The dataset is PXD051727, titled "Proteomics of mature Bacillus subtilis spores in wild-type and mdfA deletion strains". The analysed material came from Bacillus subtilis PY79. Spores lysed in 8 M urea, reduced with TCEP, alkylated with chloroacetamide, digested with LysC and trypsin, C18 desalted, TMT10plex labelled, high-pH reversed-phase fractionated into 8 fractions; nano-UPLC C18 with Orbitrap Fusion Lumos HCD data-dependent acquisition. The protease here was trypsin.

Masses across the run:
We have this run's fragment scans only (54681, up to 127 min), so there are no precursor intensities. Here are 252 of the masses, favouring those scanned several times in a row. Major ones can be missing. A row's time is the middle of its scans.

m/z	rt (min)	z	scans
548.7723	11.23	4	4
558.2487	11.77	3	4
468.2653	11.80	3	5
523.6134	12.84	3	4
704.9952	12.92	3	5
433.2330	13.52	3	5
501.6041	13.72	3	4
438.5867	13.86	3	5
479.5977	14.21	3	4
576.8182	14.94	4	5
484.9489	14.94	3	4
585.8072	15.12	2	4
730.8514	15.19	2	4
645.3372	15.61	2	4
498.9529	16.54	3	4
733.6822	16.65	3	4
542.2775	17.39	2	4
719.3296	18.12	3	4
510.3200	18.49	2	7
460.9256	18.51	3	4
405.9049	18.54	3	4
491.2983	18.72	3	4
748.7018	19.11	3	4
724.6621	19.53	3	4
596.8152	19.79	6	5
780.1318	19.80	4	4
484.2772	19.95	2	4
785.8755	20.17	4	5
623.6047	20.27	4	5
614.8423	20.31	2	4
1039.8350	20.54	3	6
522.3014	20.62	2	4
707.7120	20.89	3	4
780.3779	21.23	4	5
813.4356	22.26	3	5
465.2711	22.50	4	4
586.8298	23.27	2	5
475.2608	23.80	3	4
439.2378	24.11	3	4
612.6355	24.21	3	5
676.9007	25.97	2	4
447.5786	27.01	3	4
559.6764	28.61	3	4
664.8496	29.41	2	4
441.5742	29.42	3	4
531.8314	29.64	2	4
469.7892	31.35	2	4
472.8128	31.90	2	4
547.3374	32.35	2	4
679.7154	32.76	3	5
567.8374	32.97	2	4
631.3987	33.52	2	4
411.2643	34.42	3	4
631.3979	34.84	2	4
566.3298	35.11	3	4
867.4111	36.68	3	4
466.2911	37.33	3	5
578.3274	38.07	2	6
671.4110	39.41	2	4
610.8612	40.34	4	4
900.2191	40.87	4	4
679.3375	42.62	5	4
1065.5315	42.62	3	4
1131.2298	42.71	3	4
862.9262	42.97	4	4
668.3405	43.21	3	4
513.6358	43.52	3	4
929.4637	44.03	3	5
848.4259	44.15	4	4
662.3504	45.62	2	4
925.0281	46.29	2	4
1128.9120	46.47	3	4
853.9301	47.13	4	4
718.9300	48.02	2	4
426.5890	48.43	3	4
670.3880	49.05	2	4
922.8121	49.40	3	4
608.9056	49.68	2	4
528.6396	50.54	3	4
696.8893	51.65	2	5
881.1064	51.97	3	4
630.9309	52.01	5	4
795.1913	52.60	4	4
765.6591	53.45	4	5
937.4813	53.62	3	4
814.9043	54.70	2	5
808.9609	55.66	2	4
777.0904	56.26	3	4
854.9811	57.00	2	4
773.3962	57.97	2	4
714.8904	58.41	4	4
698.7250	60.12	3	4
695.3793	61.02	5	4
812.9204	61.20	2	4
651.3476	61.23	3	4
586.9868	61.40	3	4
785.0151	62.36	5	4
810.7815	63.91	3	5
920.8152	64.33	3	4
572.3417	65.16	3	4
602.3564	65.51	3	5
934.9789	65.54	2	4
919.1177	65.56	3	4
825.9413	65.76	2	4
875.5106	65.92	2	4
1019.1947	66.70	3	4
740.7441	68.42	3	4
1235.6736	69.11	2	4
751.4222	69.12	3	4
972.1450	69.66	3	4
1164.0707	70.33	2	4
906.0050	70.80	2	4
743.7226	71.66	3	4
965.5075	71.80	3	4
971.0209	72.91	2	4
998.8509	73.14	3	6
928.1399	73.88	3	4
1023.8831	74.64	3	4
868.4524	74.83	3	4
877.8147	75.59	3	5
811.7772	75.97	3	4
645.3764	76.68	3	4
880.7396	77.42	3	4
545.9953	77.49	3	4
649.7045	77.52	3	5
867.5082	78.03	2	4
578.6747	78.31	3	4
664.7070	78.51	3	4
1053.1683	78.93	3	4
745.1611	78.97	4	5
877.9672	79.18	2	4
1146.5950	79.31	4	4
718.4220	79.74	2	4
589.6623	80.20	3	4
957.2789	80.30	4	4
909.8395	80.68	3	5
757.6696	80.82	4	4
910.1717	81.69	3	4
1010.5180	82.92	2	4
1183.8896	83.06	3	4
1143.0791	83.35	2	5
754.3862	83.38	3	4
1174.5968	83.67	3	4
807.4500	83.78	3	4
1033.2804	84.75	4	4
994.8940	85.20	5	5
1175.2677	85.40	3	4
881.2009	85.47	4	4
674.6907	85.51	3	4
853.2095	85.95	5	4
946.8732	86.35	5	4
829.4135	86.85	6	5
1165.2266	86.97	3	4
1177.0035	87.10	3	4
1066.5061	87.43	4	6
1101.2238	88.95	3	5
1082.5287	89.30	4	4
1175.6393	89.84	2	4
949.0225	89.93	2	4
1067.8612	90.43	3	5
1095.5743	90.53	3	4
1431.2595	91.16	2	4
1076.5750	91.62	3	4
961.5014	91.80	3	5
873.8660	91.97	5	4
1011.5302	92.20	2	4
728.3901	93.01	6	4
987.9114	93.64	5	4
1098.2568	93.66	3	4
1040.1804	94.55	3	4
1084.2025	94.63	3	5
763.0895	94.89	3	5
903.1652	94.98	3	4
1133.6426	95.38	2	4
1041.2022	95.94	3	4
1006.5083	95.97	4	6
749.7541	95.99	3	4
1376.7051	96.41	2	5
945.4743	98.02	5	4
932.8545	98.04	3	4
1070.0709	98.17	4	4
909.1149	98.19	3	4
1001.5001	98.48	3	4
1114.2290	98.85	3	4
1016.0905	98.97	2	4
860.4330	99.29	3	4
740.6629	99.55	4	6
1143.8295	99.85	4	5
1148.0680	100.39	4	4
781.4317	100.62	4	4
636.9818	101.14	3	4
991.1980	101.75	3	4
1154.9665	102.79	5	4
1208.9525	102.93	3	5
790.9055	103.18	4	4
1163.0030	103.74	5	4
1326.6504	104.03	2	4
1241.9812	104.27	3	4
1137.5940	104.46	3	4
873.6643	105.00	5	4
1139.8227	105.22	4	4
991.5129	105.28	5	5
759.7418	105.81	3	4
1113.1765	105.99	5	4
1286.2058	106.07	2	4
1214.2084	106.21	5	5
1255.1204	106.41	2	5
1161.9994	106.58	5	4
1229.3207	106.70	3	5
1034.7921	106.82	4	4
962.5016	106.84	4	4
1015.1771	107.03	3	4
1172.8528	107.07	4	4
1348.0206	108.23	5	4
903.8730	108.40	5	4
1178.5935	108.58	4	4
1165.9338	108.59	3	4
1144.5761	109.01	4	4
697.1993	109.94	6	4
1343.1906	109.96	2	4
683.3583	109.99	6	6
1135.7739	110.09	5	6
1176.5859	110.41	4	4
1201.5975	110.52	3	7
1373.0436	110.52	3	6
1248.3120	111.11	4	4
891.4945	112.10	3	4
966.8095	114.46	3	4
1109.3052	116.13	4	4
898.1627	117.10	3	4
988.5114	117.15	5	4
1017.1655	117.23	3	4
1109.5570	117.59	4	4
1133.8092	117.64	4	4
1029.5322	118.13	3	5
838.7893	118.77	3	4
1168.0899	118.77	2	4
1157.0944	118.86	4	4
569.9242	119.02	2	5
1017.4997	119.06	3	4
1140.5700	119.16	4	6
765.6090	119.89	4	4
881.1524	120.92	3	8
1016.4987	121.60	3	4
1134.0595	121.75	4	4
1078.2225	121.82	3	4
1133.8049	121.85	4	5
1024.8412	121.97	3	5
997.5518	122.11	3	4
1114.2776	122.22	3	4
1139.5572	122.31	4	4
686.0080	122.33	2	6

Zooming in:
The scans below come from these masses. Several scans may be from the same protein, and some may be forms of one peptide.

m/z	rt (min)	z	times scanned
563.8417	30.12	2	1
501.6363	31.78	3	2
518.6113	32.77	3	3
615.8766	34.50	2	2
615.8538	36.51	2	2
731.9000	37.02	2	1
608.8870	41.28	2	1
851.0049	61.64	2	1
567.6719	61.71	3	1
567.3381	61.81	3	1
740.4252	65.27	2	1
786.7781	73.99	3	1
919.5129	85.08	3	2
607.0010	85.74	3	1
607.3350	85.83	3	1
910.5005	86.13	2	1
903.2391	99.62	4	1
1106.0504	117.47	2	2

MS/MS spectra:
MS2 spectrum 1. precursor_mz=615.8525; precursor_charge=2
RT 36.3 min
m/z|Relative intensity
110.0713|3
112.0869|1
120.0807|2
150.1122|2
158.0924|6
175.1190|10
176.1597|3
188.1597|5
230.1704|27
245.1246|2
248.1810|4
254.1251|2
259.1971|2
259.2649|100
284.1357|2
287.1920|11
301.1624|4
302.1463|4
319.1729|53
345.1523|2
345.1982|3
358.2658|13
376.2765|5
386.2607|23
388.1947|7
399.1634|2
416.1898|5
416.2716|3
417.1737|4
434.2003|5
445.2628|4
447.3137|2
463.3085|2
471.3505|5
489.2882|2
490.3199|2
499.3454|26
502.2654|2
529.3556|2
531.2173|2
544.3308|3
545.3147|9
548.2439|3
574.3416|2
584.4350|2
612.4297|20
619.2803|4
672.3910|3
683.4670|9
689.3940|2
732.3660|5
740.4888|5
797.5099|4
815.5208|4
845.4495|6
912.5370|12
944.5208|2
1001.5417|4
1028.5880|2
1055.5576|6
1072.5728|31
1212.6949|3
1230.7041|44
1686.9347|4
Match: [TMT6plex]-GVILAGGN[Deamidated]GSR - 99%
Annotation: y1 (175.1190), y3 (319.1729), y4 (434.2003), y6 (548.2439), y7 (619.2803), y8 (732.3660), y9 (845.4495), y10 (944.5208), b1 (287.1920), b2 (386.2607), b3 (499.3454), b4 (612.4297), b5 (683.4670), b6 (740.4888), b7 (797.5099), b8 (912.5370), y1-NH3 (158.0924), y2-NH3 (245.1246), y3-H2O (301.1624), y3-NH3 (302.1463), y4-H2O (416.1898), y4-NH3 (417.1737), y6-NH3 (531.2173), a1 (259.1971), a2 (358.2658), a3 (471.3505), a4 (584.4350), precursor (1230.7041), imm. R-NH3 (112.0869), whole tag (230.1704)

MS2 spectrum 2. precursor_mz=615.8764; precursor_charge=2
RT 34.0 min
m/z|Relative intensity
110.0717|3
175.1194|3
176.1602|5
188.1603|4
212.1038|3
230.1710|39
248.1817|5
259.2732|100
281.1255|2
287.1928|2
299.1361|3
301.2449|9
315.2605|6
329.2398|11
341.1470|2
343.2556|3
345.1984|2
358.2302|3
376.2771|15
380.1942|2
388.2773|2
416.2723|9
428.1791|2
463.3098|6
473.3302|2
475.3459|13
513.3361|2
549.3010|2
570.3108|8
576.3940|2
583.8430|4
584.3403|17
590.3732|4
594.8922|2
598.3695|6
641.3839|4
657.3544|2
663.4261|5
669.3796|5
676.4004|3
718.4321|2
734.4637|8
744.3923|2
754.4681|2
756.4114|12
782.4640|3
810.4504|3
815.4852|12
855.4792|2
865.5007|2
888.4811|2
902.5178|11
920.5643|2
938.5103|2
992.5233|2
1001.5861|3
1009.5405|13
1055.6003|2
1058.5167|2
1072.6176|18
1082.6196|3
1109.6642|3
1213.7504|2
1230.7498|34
Match: [TMT6plex]-VSPQDVK[TMT6plex] - 99%
Annotation: y1 (376.2771), y2 (475.3459), y3 (590.3732), y4 (718.4321), y5 (815.4852), y6 (902.5178), b1 (329.2398), b2 (416.2723), b4 (641.3839), b5 (756.4114), b6 (855.4792), a1 (301.2449), a2 (388.2773), precursor (1230.7498), int PQD (341.1470), int SPQD (428.1791), whole tag (230.1710)

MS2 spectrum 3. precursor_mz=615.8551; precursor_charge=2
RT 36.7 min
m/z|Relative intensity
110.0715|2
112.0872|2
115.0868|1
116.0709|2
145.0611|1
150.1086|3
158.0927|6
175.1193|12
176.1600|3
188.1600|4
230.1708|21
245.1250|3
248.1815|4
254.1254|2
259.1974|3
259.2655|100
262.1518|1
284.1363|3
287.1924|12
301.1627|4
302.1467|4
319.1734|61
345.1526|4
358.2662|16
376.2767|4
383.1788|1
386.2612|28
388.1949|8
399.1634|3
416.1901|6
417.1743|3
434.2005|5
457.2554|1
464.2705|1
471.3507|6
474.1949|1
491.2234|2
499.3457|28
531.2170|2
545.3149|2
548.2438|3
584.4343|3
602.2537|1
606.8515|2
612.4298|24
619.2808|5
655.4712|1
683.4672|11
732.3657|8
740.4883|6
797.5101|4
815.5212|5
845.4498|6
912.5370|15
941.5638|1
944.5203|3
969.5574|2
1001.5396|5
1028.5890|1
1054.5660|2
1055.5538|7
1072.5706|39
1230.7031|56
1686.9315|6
The same precursor as scan 1 and at about the same time. The peaks in common include scan 1's y1, y3, y4, y6, y7, y8, y9 and y10.
Match: [TMT6plex]-GVILAGGN[Deamidated]GSR - 99%
Annotation: y1 (175.1193), y2 (262.1518), y3 (319.1734), y4 (434.2005), y5 (491.2234), y6 (548.2438), y7 (619.2808), y8 (732.3657), y9 (845.4498), y10 (944.5203), b1 (287.1924), b2 (386.2612), b3 (499.3457), b4 (612.4298), b5 (683.4672), b6 (740.4883), b7 (797.5101), b8 (912.5370), b9 (969.5574), y1-NH3 (158.0927), y2-NH3 (245.1250), y3-H2O (301.1627), y3-NH3 (302.1467), y4-H2O (416.1901), y4-NH3 (417.1743), y5-NH3 (474.1949), y6-NH3 (531.2170), y7-NH3 (602.2537), a1 (259.1974), a2 (358.2662), a3 (471.3507), a4 (584.4343), a5 (655.4712), a9 (941.5638), precursor-H2O²⁺ (606.8515), precursor (1230.7031), int GS (145.0611), imm. R-NH3 (112.0872), whole tag (230.1708)

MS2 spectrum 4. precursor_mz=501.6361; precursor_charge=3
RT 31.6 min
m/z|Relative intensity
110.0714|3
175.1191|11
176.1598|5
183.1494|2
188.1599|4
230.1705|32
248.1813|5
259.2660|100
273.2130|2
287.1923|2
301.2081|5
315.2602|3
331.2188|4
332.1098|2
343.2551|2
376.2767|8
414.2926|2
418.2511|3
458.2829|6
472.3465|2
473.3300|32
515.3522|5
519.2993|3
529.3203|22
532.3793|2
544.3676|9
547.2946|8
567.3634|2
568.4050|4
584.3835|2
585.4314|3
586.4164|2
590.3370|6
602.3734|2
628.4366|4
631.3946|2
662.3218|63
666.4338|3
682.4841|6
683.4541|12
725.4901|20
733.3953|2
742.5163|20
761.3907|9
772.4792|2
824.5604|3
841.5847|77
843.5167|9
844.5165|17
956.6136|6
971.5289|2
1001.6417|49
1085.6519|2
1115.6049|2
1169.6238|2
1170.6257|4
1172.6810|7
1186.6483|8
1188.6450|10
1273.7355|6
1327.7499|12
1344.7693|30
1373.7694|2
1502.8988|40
Match: [TMT6plex]-TSEDVPLK[TMT6plex]R - 99%
Annotation: y1 (175.1191), y2 (532.3793), y4 (742.5163), y5 (841.5847), y6 (956.6136), y7 (1085.6519), y8 (1172.6810), b1 (331.2188), b2 (418.2511), b3 (547.2946), b4 (662.3218), b5 (761.3907), b7 (971.5289), y2-NH3 (515.3522), y3-NH3 (628.4366), y4-NH3 (725.4901), y5-NH3 (824.5604), a3 (519.2993), a5 (733.3953), precursor (1502.8988), int SED (332.1098), int PLK[TMT6plex] (568.4050), whole tag (230.1705)

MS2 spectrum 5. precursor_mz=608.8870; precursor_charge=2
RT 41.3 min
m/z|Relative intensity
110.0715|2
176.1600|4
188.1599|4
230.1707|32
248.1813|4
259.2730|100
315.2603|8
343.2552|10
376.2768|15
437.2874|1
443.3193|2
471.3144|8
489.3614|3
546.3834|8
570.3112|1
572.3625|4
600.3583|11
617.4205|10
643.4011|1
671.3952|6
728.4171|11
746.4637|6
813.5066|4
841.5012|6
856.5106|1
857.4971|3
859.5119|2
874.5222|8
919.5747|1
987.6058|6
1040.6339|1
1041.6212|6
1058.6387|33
Match: [TMT6plex]-LQEAGIK[TMT6plex] - 99%
Annotation: y1 (376.2768), y2 (489.3614), y3 (546.3834), y4 (617.4205), y5 (746.4637), y6 (874.5222), b1 (343.2552), b2 (471.3144), b3 (600.3583), b4 (671.3952), b5 (728.4171), b6 (841.5012), y6-H2O (856.5106), y6-NH3 (857.4971), a1 (315.2603), a2 (443.3193), a3 (572.3625), a4 (643.4011), a6 (813.5066), whole tag (230.1707)

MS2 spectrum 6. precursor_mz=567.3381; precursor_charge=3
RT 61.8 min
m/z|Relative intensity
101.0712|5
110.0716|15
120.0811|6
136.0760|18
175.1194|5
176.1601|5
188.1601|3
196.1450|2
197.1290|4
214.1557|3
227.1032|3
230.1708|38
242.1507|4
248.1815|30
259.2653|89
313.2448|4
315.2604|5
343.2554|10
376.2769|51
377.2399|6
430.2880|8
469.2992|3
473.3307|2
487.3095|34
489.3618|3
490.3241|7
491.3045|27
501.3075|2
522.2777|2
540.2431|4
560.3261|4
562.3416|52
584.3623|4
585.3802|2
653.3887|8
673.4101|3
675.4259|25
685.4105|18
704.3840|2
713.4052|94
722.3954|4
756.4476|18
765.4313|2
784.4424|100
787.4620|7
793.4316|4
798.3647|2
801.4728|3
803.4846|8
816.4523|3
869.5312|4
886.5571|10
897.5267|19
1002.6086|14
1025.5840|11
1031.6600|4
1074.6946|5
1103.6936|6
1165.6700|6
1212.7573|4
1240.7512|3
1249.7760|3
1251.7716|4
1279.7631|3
Match: [TMT6plex]-LSGPEAIQIADK[TMT6plex] - 99%
Annotation: y1 (376.2769), y2 (491.3045), y3 (562.3416), y4 (675.4259), y5 (803.4846), b1 (343.2554), b2 (430.2880), b3 (487.3095), b4 (584.3623), b5 (713.4052), b6 (784.4424), b7 (897.5267), b8 (1025.5840), b3-H2O (469.2992), a1 (315.2604), a5 (685.4105), a6 (756.4476), a7 (869.5312), int IQ-CO (214.1557), int PE (227.1032), int IQ (242.1507), imm. Q (101.0712), whole tag (230.1708)

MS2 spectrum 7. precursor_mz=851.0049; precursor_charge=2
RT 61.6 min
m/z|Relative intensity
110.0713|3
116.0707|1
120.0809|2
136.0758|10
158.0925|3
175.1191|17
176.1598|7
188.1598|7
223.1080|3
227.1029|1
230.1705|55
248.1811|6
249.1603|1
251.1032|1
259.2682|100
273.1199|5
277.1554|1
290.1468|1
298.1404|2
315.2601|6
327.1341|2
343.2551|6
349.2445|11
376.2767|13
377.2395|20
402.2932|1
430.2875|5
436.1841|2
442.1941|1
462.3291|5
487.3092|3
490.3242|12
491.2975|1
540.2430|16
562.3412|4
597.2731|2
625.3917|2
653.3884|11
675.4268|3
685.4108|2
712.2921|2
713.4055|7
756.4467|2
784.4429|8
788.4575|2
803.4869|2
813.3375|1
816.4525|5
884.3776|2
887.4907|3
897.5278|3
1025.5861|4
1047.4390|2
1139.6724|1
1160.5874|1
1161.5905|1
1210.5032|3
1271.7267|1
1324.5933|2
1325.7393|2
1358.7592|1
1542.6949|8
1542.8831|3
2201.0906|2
Match: [TMT6plex]-LSGPEAIQIADK[TMT6plex] isolated at M+1 - 99%
Annotation: y1 (376.2767), y3 (562.3412), y4 (675.4268), y5 (803.4869), b1 (343.2551), b2 (430.2875), b3 (487.3092), b5 (713.4055), b6 (784.4429), b7 (897.5278), b8 (1025.5861), a1 (315.2601), a2 (402.2932), a5 (685.4108), a6 (756.4467), whole tag (230.1705)

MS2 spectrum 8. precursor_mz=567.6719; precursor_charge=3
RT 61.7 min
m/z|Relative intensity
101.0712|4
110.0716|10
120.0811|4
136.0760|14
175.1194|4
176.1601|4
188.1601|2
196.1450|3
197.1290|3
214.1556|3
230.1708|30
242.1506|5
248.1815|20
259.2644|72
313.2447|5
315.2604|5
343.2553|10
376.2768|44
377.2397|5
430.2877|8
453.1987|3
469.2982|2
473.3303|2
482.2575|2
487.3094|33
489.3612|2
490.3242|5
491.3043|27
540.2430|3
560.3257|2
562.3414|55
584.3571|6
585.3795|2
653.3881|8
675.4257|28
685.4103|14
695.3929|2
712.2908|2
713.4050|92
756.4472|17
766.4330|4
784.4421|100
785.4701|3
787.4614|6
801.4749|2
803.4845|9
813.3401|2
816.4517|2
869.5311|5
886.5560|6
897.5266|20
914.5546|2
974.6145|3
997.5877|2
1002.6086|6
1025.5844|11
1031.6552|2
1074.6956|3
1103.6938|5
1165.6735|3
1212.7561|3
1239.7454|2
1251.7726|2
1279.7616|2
Match: [TMT6plex]-LSGPEAIQIADK[TMT6plex] isolated at M+1 - 99%
Annotation: y1 (376.2768), y2 (491.3043), y3 (562.3414), y4 (675.4257), y5 (803.4845), b1 (343.2553), b2 (430.2877), b3 (487.3094), b4 (584.3571), b5 (713.4050), b6 (784.4421), b7 (897.5266), b8 (1025.5844), y5-H2O (785.4701), b3-H2O (469.2982), b5-H2O (695.3929), b6-H2O (766.4330), a1 (315.2604), a5 (685.4103), a6 (756.4472), a7 (869.5311), a8 (997.5877), int IQ-CO (214.1556), int IQ (242.1506), imm. Q (101.0712), whole tag (230.1708)

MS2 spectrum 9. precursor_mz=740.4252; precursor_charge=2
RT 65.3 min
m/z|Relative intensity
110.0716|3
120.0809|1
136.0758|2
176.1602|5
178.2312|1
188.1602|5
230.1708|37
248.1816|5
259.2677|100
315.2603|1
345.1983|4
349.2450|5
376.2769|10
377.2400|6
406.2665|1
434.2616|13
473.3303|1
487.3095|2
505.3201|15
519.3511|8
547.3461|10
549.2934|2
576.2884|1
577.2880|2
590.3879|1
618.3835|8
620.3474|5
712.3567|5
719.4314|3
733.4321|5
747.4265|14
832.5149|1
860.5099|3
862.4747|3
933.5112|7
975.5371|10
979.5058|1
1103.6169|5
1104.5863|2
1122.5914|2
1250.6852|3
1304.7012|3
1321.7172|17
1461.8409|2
Match: [TMT6plex]-FGIAEIDEK[TMT6plex] - 99%
Annotation: y1 (376.2769), y2 (505.3201), y3 (620.3474), y4 (733.4321), y5 (862.4747), y6 (933.5112), y8 (1103.6169), b1 (377.2400), b2 (434.2616), b3 (547.3461), b4 (618.3835), b5 (747.4265), b6 (860.5099), b7 (975.5371), b8 (1104.5863), y2-H2O (487.3095), a1 (349.2450), a2 (406.2665), a3 (519.3511), a4 (590.3879), a5 (719.4314), a6 (832.5149), imm. F (120.0809), whole tag (230.1708)

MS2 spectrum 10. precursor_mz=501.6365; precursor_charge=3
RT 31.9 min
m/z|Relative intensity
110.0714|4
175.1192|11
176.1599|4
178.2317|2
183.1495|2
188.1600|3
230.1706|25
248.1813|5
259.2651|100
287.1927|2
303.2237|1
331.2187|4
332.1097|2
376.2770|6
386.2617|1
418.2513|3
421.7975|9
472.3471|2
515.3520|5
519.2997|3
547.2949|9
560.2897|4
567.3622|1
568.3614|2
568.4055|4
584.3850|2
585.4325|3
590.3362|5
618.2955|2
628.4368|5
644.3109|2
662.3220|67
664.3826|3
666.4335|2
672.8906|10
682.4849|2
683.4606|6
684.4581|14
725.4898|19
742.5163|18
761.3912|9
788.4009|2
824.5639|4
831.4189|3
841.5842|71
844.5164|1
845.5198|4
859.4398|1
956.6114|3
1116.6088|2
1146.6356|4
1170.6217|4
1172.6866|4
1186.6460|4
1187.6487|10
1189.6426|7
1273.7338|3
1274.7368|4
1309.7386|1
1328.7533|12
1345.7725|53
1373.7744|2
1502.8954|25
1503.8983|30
The same precursor as scan 4 and at about the same time. The peaks in common include that scan's b3, b4, b5, y1, y4, y5, y6 and y8.
Match: [TMT6plex]-TSEDVPLK[TMT6plex]R - 99%
Annotation: y1 (175.1192), y4 (742.5163), y5 (841.5842), y6 (956.6114), y8 (1172.6866), b1 (331.2187), b2 (418.2513), b3 (547.2949), b4 (662.3220), b5 (761.3912), y2-NH3 (515.3520), y3-NH3 (628.4368), y4-NH3 (725.4898), y5-NH3 (824.5639), b4-H2O (644.3109), a1 (303.2237), a3 (519.2997), precursor (1502.8954), int SED (332.1097), int PLK[TMT6plex] (568.4055), whole tag (230.1706), precursor iso1 (1503.8983)

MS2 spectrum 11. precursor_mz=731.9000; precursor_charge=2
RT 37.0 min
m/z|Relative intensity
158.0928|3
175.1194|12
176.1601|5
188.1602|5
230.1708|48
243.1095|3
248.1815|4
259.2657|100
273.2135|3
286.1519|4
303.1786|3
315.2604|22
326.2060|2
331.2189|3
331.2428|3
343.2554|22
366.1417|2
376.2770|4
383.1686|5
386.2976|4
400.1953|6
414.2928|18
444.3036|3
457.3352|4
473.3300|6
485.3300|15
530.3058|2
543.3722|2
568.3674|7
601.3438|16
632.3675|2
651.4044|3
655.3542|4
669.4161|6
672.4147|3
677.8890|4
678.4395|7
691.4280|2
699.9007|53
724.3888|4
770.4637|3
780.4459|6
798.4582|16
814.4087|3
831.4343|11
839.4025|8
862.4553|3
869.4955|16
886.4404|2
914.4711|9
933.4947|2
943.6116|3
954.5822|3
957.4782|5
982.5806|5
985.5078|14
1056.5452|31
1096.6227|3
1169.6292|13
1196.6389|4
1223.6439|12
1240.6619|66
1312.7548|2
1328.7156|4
Match: [TMT6plex]-LAAM[Oxidation]TEALNQR - 99%
Annotation: y1 (175.1194), y2 (303.1786), y4 (530.3058), y5 (601.3438), y7 (831.4343), b1 (343.2554), b2 (414.2928), b3 (485.3300), b4 (632.3675), b6 (862.4553), b7 (933.4947), y1-NH3 (158.0928), y2-NH3 (286.1519), y3-NH3 (400.1953), y7-NH3 (814.4087), y8-CH4SO (914.4711), y9-CH4SO (985.5078), y10-CH4SO (1056.5452), b4-CH4SO (568.3674), b5-CH4SO (669.4161), b6-CH4SO (798.4582), b7-CH4SO (869.4955), b8-CH4SO (982.5806), b9-CH4SO (1096.6227), a1 (315.2604), a2 (386.2976), a3 (457.3352), precursor-CH4SO²⁺ (699.9007), whole tag (230.1708)

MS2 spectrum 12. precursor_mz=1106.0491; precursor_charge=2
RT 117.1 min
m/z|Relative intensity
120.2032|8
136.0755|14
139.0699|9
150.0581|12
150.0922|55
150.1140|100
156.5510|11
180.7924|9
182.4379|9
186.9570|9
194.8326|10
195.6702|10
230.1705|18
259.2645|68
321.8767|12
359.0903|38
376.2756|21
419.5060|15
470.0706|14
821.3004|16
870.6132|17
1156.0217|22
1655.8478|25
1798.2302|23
Match: no peptide assigned

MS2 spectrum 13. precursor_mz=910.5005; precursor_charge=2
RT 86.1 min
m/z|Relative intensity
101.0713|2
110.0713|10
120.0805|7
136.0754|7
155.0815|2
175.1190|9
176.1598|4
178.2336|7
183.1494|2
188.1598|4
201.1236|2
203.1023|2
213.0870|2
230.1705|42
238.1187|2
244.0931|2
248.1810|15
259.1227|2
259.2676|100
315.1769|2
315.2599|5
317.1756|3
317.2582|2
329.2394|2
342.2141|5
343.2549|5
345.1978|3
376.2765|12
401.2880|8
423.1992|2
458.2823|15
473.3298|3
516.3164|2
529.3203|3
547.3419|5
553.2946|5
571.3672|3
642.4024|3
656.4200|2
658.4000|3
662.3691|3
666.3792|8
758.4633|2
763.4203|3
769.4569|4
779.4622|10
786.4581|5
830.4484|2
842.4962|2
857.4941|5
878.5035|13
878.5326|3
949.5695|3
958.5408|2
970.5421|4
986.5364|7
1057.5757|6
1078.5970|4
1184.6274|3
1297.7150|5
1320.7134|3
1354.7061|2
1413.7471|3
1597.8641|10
Match: [TMT6plex]-IDLSQAEAVM[Oxidation]DLIR isolated at M+1 - 99%
Annotation: y1 (175.1190), y3 (401.2880), y4 (516.3164), b1 (343.2549), b2 (458.2823), b3 (571.3672), b4 (658.4000), b5 (786.4581), b6 (857.4941), b7 (986.5364), b8 (1057.5757), y7-CH4SO (769.4569), y11-CH4SO (1184.6274), y12-CH4SO (1297.7150), b11-CH4SO (1354.7061), a1 (315.2599), a5 (758.4633), a7 (958.5408), imm. Q (101.0713), whole tag (230.1705)

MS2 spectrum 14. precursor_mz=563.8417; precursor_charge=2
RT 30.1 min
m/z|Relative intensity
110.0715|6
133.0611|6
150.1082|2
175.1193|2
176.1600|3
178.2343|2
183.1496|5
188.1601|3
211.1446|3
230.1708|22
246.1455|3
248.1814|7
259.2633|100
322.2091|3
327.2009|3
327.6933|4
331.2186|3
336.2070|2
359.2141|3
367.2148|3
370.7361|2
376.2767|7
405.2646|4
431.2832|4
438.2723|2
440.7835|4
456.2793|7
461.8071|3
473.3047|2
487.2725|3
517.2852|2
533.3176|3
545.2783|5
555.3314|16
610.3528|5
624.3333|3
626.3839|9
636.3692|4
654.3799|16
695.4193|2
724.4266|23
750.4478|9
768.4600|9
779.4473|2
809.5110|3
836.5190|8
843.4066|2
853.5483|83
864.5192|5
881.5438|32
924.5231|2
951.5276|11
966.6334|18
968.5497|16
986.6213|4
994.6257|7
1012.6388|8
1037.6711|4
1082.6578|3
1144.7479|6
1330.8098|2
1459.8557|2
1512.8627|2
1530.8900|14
Match: [TMT6plex]-SRPTPIIN - 95%
Annotation: y1 (133.0611), y2 (246.1455), y4 (456.2793), y6 (654.3799), b2 (473.3047), b4²⁺ (336.2070), b5 (768.4600), b6 (881.5438), b7 (994.6257), y4-H2O (438.2723), y6-H2O (636.3692), b4-H2O²⁺ (327.2009), b4-NH3²⁺ (327.6933), b5-H2O (750.4478), b6-NH3 (864.5192), a6 (853.5483), a7 (966.6334), precursor-NH3²⁺ (555.3314), whole tag (230.1708)

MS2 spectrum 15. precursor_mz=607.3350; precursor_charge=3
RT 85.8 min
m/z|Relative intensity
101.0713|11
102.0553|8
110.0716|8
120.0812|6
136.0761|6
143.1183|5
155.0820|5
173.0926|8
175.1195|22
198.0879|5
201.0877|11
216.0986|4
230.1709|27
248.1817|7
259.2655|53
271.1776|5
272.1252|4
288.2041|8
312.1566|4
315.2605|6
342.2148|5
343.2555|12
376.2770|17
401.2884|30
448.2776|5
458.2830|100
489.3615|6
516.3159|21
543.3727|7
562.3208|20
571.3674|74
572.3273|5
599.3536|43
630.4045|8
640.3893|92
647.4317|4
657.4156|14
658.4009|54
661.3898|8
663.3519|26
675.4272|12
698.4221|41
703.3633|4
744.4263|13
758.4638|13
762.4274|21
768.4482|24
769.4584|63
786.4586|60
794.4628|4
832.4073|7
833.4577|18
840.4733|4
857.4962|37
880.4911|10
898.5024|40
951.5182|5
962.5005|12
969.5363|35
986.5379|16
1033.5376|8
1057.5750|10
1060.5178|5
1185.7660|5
Match: [TMT6plex]-IDLSQAEAVM[Oxidation]DLIR isolated at M+1 - 99%
Annotation: y1 (175.1195), y2 (288.2041), y3 (401.2884), y4 (516.3159), y5 (663.3519), y6 (762.4274), y7 (833.4577), y8 (962.5005), y9 (1033.5376), b1 (343.2555), b2 (458.2830), b3 (571.3674), b4 (658.4009), b5 (786.4586), b6 (857.4962), b7 (986.5379), b8 (1057.5750), y2-NH3 (271.1776), y5-CH4SO (599.3536), y6-CH4SO (698.4221), y7-CH4SO (769.4584), y8-CH4SO (898.5024), y9-CH4SO (969.5363), b4-H2O (640.3893), b5-H2O (768.4482), b6-NH3 (840.4733), a1 (315.2605), a3 (543.3727), a4 (630.4045), a5 (758.4638), int AE-CO (173.0926), int SQ-H2O (198.0879), int AE (201.0877), int SQ (216.0986), int AEA (272.1252), imm. Q (101.0713), imm. E (102.0553), whole tag (230.1709)

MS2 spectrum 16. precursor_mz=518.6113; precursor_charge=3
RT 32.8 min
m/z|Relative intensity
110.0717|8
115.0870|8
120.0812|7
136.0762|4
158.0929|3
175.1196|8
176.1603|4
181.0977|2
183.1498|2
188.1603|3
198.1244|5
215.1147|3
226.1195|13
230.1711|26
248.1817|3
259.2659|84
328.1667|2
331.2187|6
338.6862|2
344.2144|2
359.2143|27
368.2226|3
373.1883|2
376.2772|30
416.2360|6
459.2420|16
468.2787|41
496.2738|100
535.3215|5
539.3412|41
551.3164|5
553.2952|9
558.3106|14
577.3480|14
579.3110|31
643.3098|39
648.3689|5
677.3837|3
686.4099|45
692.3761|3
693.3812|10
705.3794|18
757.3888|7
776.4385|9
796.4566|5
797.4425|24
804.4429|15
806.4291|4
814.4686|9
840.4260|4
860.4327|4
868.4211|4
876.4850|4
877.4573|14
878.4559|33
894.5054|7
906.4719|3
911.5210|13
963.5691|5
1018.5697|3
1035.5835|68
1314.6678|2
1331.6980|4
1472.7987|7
Match: [TMT6plex]-EHM[Oxidation]PQFYK[TMT6plex] - 99%
Annotation: y1 (376.2772), y2 (539.3412), y3 (686.4099), y4 (814.4686), y5 (911.5210), b1 (359.2143), b2 (496.2738), b3 (643.3098), b5 (868.4211), y4-H2O (796.4566), y4-NH3 (797.4425), b3-CH4SO (579.3110), a1 (331.2187), a2 (468.2787), a5 (840.4260), int PQ-CO (198.1244), int PQ (226.1195), int PQF (373.1883), imm. H (110.0717), imm. F (120.0812), imm. Y (136.0762), whole tag (230.1711)

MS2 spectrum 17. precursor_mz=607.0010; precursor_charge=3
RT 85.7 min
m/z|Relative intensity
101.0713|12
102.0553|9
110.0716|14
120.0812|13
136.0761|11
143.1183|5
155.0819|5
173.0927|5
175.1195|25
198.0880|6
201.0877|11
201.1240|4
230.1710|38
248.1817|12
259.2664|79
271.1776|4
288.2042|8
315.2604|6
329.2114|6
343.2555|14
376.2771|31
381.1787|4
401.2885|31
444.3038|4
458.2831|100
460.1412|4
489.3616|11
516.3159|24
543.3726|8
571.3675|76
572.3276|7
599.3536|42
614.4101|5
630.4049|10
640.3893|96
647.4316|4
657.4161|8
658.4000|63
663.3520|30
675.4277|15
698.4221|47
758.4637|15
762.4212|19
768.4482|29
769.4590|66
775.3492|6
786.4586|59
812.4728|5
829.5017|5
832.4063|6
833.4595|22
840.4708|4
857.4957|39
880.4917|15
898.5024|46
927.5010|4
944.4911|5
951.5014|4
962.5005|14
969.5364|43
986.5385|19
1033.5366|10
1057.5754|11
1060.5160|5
Match: [TMT6plex]-IDLSQAEAVM[Oxidation]DLIR - 99%
Annotation: y1 (175.1195), y2 (288.2042), y3 (401.2885), y4 (516.3159), y5 (663.3520), y6 (762.4212), y7 (833.4595), y8 (962.5005), y9 (1033.5366), b1 (343.2555), b2 (458.2831), b3 (571.3675), b4 (658.4000), b5 (786.4586), b6 (857.4957), b7 (986.5385), b8 (1057.5754), y2-NH3 (271.1776), y5-CH4SO (599.3536), y6-CH4SO (698.4221), y7-CH4SO (769.4590), y8-CH4SO (898.5024), y8-H2O (944.4911), y9-CH4SO (969.5364), b4-H2O (640.3893), b5-H2O (768.4482), b6-NH3 (840.4708), a1 (315.2604), a3 (543.3726), a4 (630.4049), a5 (758.4637), a6 (829.5017), int AE-CO (173.0927), int AE (201.0877), int LS (201.1240), imm. Q (101.0713), imm. E (102.0553), whole tag (230.1710)

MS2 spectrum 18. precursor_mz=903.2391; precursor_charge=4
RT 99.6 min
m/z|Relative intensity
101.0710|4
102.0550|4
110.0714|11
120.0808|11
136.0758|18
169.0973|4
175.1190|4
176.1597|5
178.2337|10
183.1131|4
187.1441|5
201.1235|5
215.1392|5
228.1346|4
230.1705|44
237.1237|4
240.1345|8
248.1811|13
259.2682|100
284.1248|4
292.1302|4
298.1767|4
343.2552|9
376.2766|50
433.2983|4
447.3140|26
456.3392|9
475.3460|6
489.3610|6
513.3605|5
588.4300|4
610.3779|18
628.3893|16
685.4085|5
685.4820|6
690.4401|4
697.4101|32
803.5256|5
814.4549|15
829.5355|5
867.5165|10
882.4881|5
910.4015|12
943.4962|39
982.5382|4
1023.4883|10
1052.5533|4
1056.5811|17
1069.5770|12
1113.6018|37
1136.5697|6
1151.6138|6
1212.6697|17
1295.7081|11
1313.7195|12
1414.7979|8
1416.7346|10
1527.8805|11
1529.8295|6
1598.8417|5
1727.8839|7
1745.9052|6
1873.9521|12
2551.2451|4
Match: [TMT6plex]-LLGNGEELGVTITYQVQPAASGISDGLSYAK[TMT6plex] - 90%
Annotation: y1 (376.2766), y2 (447.3140), y3 (610.3779), y4 (697.4101), y6 (867.5165), y7 (982.5382), y8 (1069.5770), b1 (343.2552), b2 (456.3392), b3 (513.3605), y8-NH3 (1052.5533), b11-NH3 (1295.7081), int PAA (240.1345), imm. Q (101.0710), imm. E (102.0550), imm. Y (136.0758), whole tag (230.1705)

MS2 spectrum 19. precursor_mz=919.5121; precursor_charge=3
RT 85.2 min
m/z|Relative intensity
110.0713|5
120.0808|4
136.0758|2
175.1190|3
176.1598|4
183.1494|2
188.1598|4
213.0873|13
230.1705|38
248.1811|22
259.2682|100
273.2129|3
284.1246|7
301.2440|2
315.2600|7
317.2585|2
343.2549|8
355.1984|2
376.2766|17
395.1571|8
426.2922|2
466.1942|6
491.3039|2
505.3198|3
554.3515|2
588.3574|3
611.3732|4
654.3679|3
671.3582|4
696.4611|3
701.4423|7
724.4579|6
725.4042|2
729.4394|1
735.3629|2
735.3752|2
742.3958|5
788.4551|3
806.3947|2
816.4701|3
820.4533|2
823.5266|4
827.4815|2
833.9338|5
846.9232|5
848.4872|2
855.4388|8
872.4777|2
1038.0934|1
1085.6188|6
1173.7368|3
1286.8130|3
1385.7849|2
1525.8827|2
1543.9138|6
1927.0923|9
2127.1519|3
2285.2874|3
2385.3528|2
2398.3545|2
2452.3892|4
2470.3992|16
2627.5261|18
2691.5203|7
Match: [TMT6plex]-LM[Oxidation]QGLVFDQELK[TMT6plex]DLM[Oxidation]EK[TMT6plex] - 90%
Annotation: y1 (376.2766), y2 (505.3198), b1 (343.2549), b5 (788.4551), y3-CH4SO (588.3574), y4-CH4SO (701.4423), y5-CH4SO (816.4701), y7-CH4SO (1286.8130), y9-CH4SO (1543.9138), b2-CH4SO (426.2922), b3-CH4SO (554.3515), b4-CH4SO (611.3732), b5-CH4SO (724.4579), b6-CH4SO (823.5266), b8-CH4SO (1085.6188), a1 (315.2600), imm. F (120.0808), whole tag (230.1705)

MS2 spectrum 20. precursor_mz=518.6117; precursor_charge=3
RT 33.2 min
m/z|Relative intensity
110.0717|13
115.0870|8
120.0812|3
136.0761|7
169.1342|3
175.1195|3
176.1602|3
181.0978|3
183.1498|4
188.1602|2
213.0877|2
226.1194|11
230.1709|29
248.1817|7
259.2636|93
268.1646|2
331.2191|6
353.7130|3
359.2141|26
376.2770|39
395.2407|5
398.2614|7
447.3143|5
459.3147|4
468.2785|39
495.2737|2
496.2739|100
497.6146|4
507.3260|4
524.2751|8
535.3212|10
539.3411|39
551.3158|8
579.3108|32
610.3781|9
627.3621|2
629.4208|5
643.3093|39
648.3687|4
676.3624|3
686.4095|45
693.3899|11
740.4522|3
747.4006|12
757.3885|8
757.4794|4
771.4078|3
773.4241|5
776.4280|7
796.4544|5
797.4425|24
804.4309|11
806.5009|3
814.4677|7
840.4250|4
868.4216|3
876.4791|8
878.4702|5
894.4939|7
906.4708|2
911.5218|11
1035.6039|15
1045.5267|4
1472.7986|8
The same precursor as scan 16 and at about the same time. The peaks in common include that scan's b2, b3, b5, y1, y2, y3, y4 and y5.
Match: [TMT6plex]-EHM[Oxidation]PQFYK[TMT6plex] - 99%
Annotation: y1 (376.2770), y2 (539.3411), y3 (686.4095), y4 (814.4677), y5 (911.5218), b1 (359.2141), b2 (496.2739), b3 (643.3093), b5 (868.4216), y4-H2O (796.4544), y4-NH3 (797.4425), y5-NH3 (894.4939), b3-CH4SO (579.3108), b4-CH4SO (676.3624), a1 (331.2191), a2 (468.2785), a5 (840.4250), int PQ (226.1194), imm. H (110.0717), imm. F (120.0812), imm. Y (136.0761), whole tag (230.1709)

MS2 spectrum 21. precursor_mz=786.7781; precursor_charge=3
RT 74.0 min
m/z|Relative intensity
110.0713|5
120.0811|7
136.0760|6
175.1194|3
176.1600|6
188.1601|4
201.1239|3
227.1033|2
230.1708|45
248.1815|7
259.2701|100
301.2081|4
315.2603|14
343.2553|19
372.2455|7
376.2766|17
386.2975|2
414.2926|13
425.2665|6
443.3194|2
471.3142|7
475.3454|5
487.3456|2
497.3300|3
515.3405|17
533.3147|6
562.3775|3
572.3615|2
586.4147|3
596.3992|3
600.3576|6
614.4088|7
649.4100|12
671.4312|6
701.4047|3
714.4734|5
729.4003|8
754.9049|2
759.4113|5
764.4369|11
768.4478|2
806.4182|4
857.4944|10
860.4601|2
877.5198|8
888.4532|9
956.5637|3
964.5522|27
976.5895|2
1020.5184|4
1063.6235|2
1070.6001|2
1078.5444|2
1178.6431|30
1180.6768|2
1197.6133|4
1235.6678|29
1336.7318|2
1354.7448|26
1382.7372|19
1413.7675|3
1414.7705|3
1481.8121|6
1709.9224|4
Match: [TMT6plex]-FK[TMT6plex]DDVDGFVIDSSVK[TMT6plex] - 99%
Annotation: y1 (376.2766), y2 (475.3454), y3 (562.3775), y4 (649.4100), y5 (764.4369), y6 (877.5198), y7 (976.5895), y9 (1180.6768), b3²⁺ (425.2665), b4 (964.5522), b5 (1063.6235), b6 (1178.6431), b7 (1235.6678), b8 (1382.7372), b9 (1481.8121), b11 (1709.9224), a8 (1354.7448), imm. F (120.0811), whole tag (230.1708)

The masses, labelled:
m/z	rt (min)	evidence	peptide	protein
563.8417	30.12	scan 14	[TMT6plex]-SRPTPIIN	yraG
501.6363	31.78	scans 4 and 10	[TMT6plex]-TSEDVPLK[TMT6plex]R	plsC
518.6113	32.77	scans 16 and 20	[TMT6plex]-EHM[Oxidation]PQFYK[TMT6plex]	rmlA
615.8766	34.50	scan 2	[TMT6plex]-VSPQDVK[TMT6plex]	trpF
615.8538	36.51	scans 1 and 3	[TMT6plex]-GVILAGGN[Deamidated]GSR	rmlA
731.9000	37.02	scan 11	[TMT6plex]-LAAM[Oxidation]TEALNQR	plsC
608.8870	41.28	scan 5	[TMT6plex]-LQEAGIK[TMT6plex]	rmlA
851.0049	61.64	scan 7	[TMT6plex]-LSGPEAIQIADK[TMT6plex] isolated at M+1	mnmE
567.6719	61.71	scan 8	[TMT6plex]-LSGPEAIQIADK[TMT6plex] isolated at M+1	mnmE
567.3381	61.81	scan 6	[TMT6plex]-LSGPEAIQIADK[TMT6plex]	mnmE
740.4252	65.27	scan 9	[TMT6plex]-FGIAEIDEK[TMT6plex]	rmlA
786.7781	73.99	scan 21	[TMT6plex]-FK[TMT6plex]DDVDGFVIDSSVK[TMT6plex]	trpF
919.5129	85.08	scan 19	[TMT6plex]-LM[Oxidation]QGLVFDQELK[TMT6plex]DLM[Oxidation]EK[TMT6plex]	yraG
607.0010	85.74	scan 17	[TMT6plex]-IDLSQAEAVM[Oxidation]DLIR	mnmE
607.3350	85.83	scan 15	[TMT6plex]-IDLSQAEAVM[Oxidation]DLIR isolated at M+1	mnmE
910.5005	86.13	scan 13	[TMT6plex]-IDLSQAEAVM[Oxidation]DLIR isolated at M+1	mnmE
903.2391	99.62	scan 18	[TMT6plex]-LLGNGEELGVTITYQVQPAASGISDGLSYAK[TMT6plex]	rmlA
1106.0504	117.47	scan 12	unlabelled	-

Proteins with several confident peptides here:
- Scans 1, 3, 5, 9, 16, 18 and 20: 5 peptides of Glucose-1-phosphate thymidylyltransferase (rmlA, P39629). These scans cover residues 3-13, 41-47, 56-94 and 142-150 of its 246 residues.
- Scans 2 and 21: 2 peptides of N-(5'-phosphoribosyl)anthranilate isomerase (trpF, A3F3G6). These scans cover residues 39-45 and 120-134 of its 215 residues.
- Scans 4, 10 and 11: 2 peptides of 1-acyl-sn-glycerol-3-phosphate acyltransferase (plsC, O07584). These scans cover residues 115-123 and 178-188 of its 199 residues.
- Scans 6, 7, 8, 13, 15 and 17: 2 peptides of tRNA modification GTPase MnmE (mnmE, P25811). These scans cover residues 21-32 and 125-138 of its 459 residues.
- Scans 14 and 19: 2 peptides of Spore coat protein F-like protein YraG (yraG, O07919). These scans cover residues 30-46 and 74-81 of its 81 residues.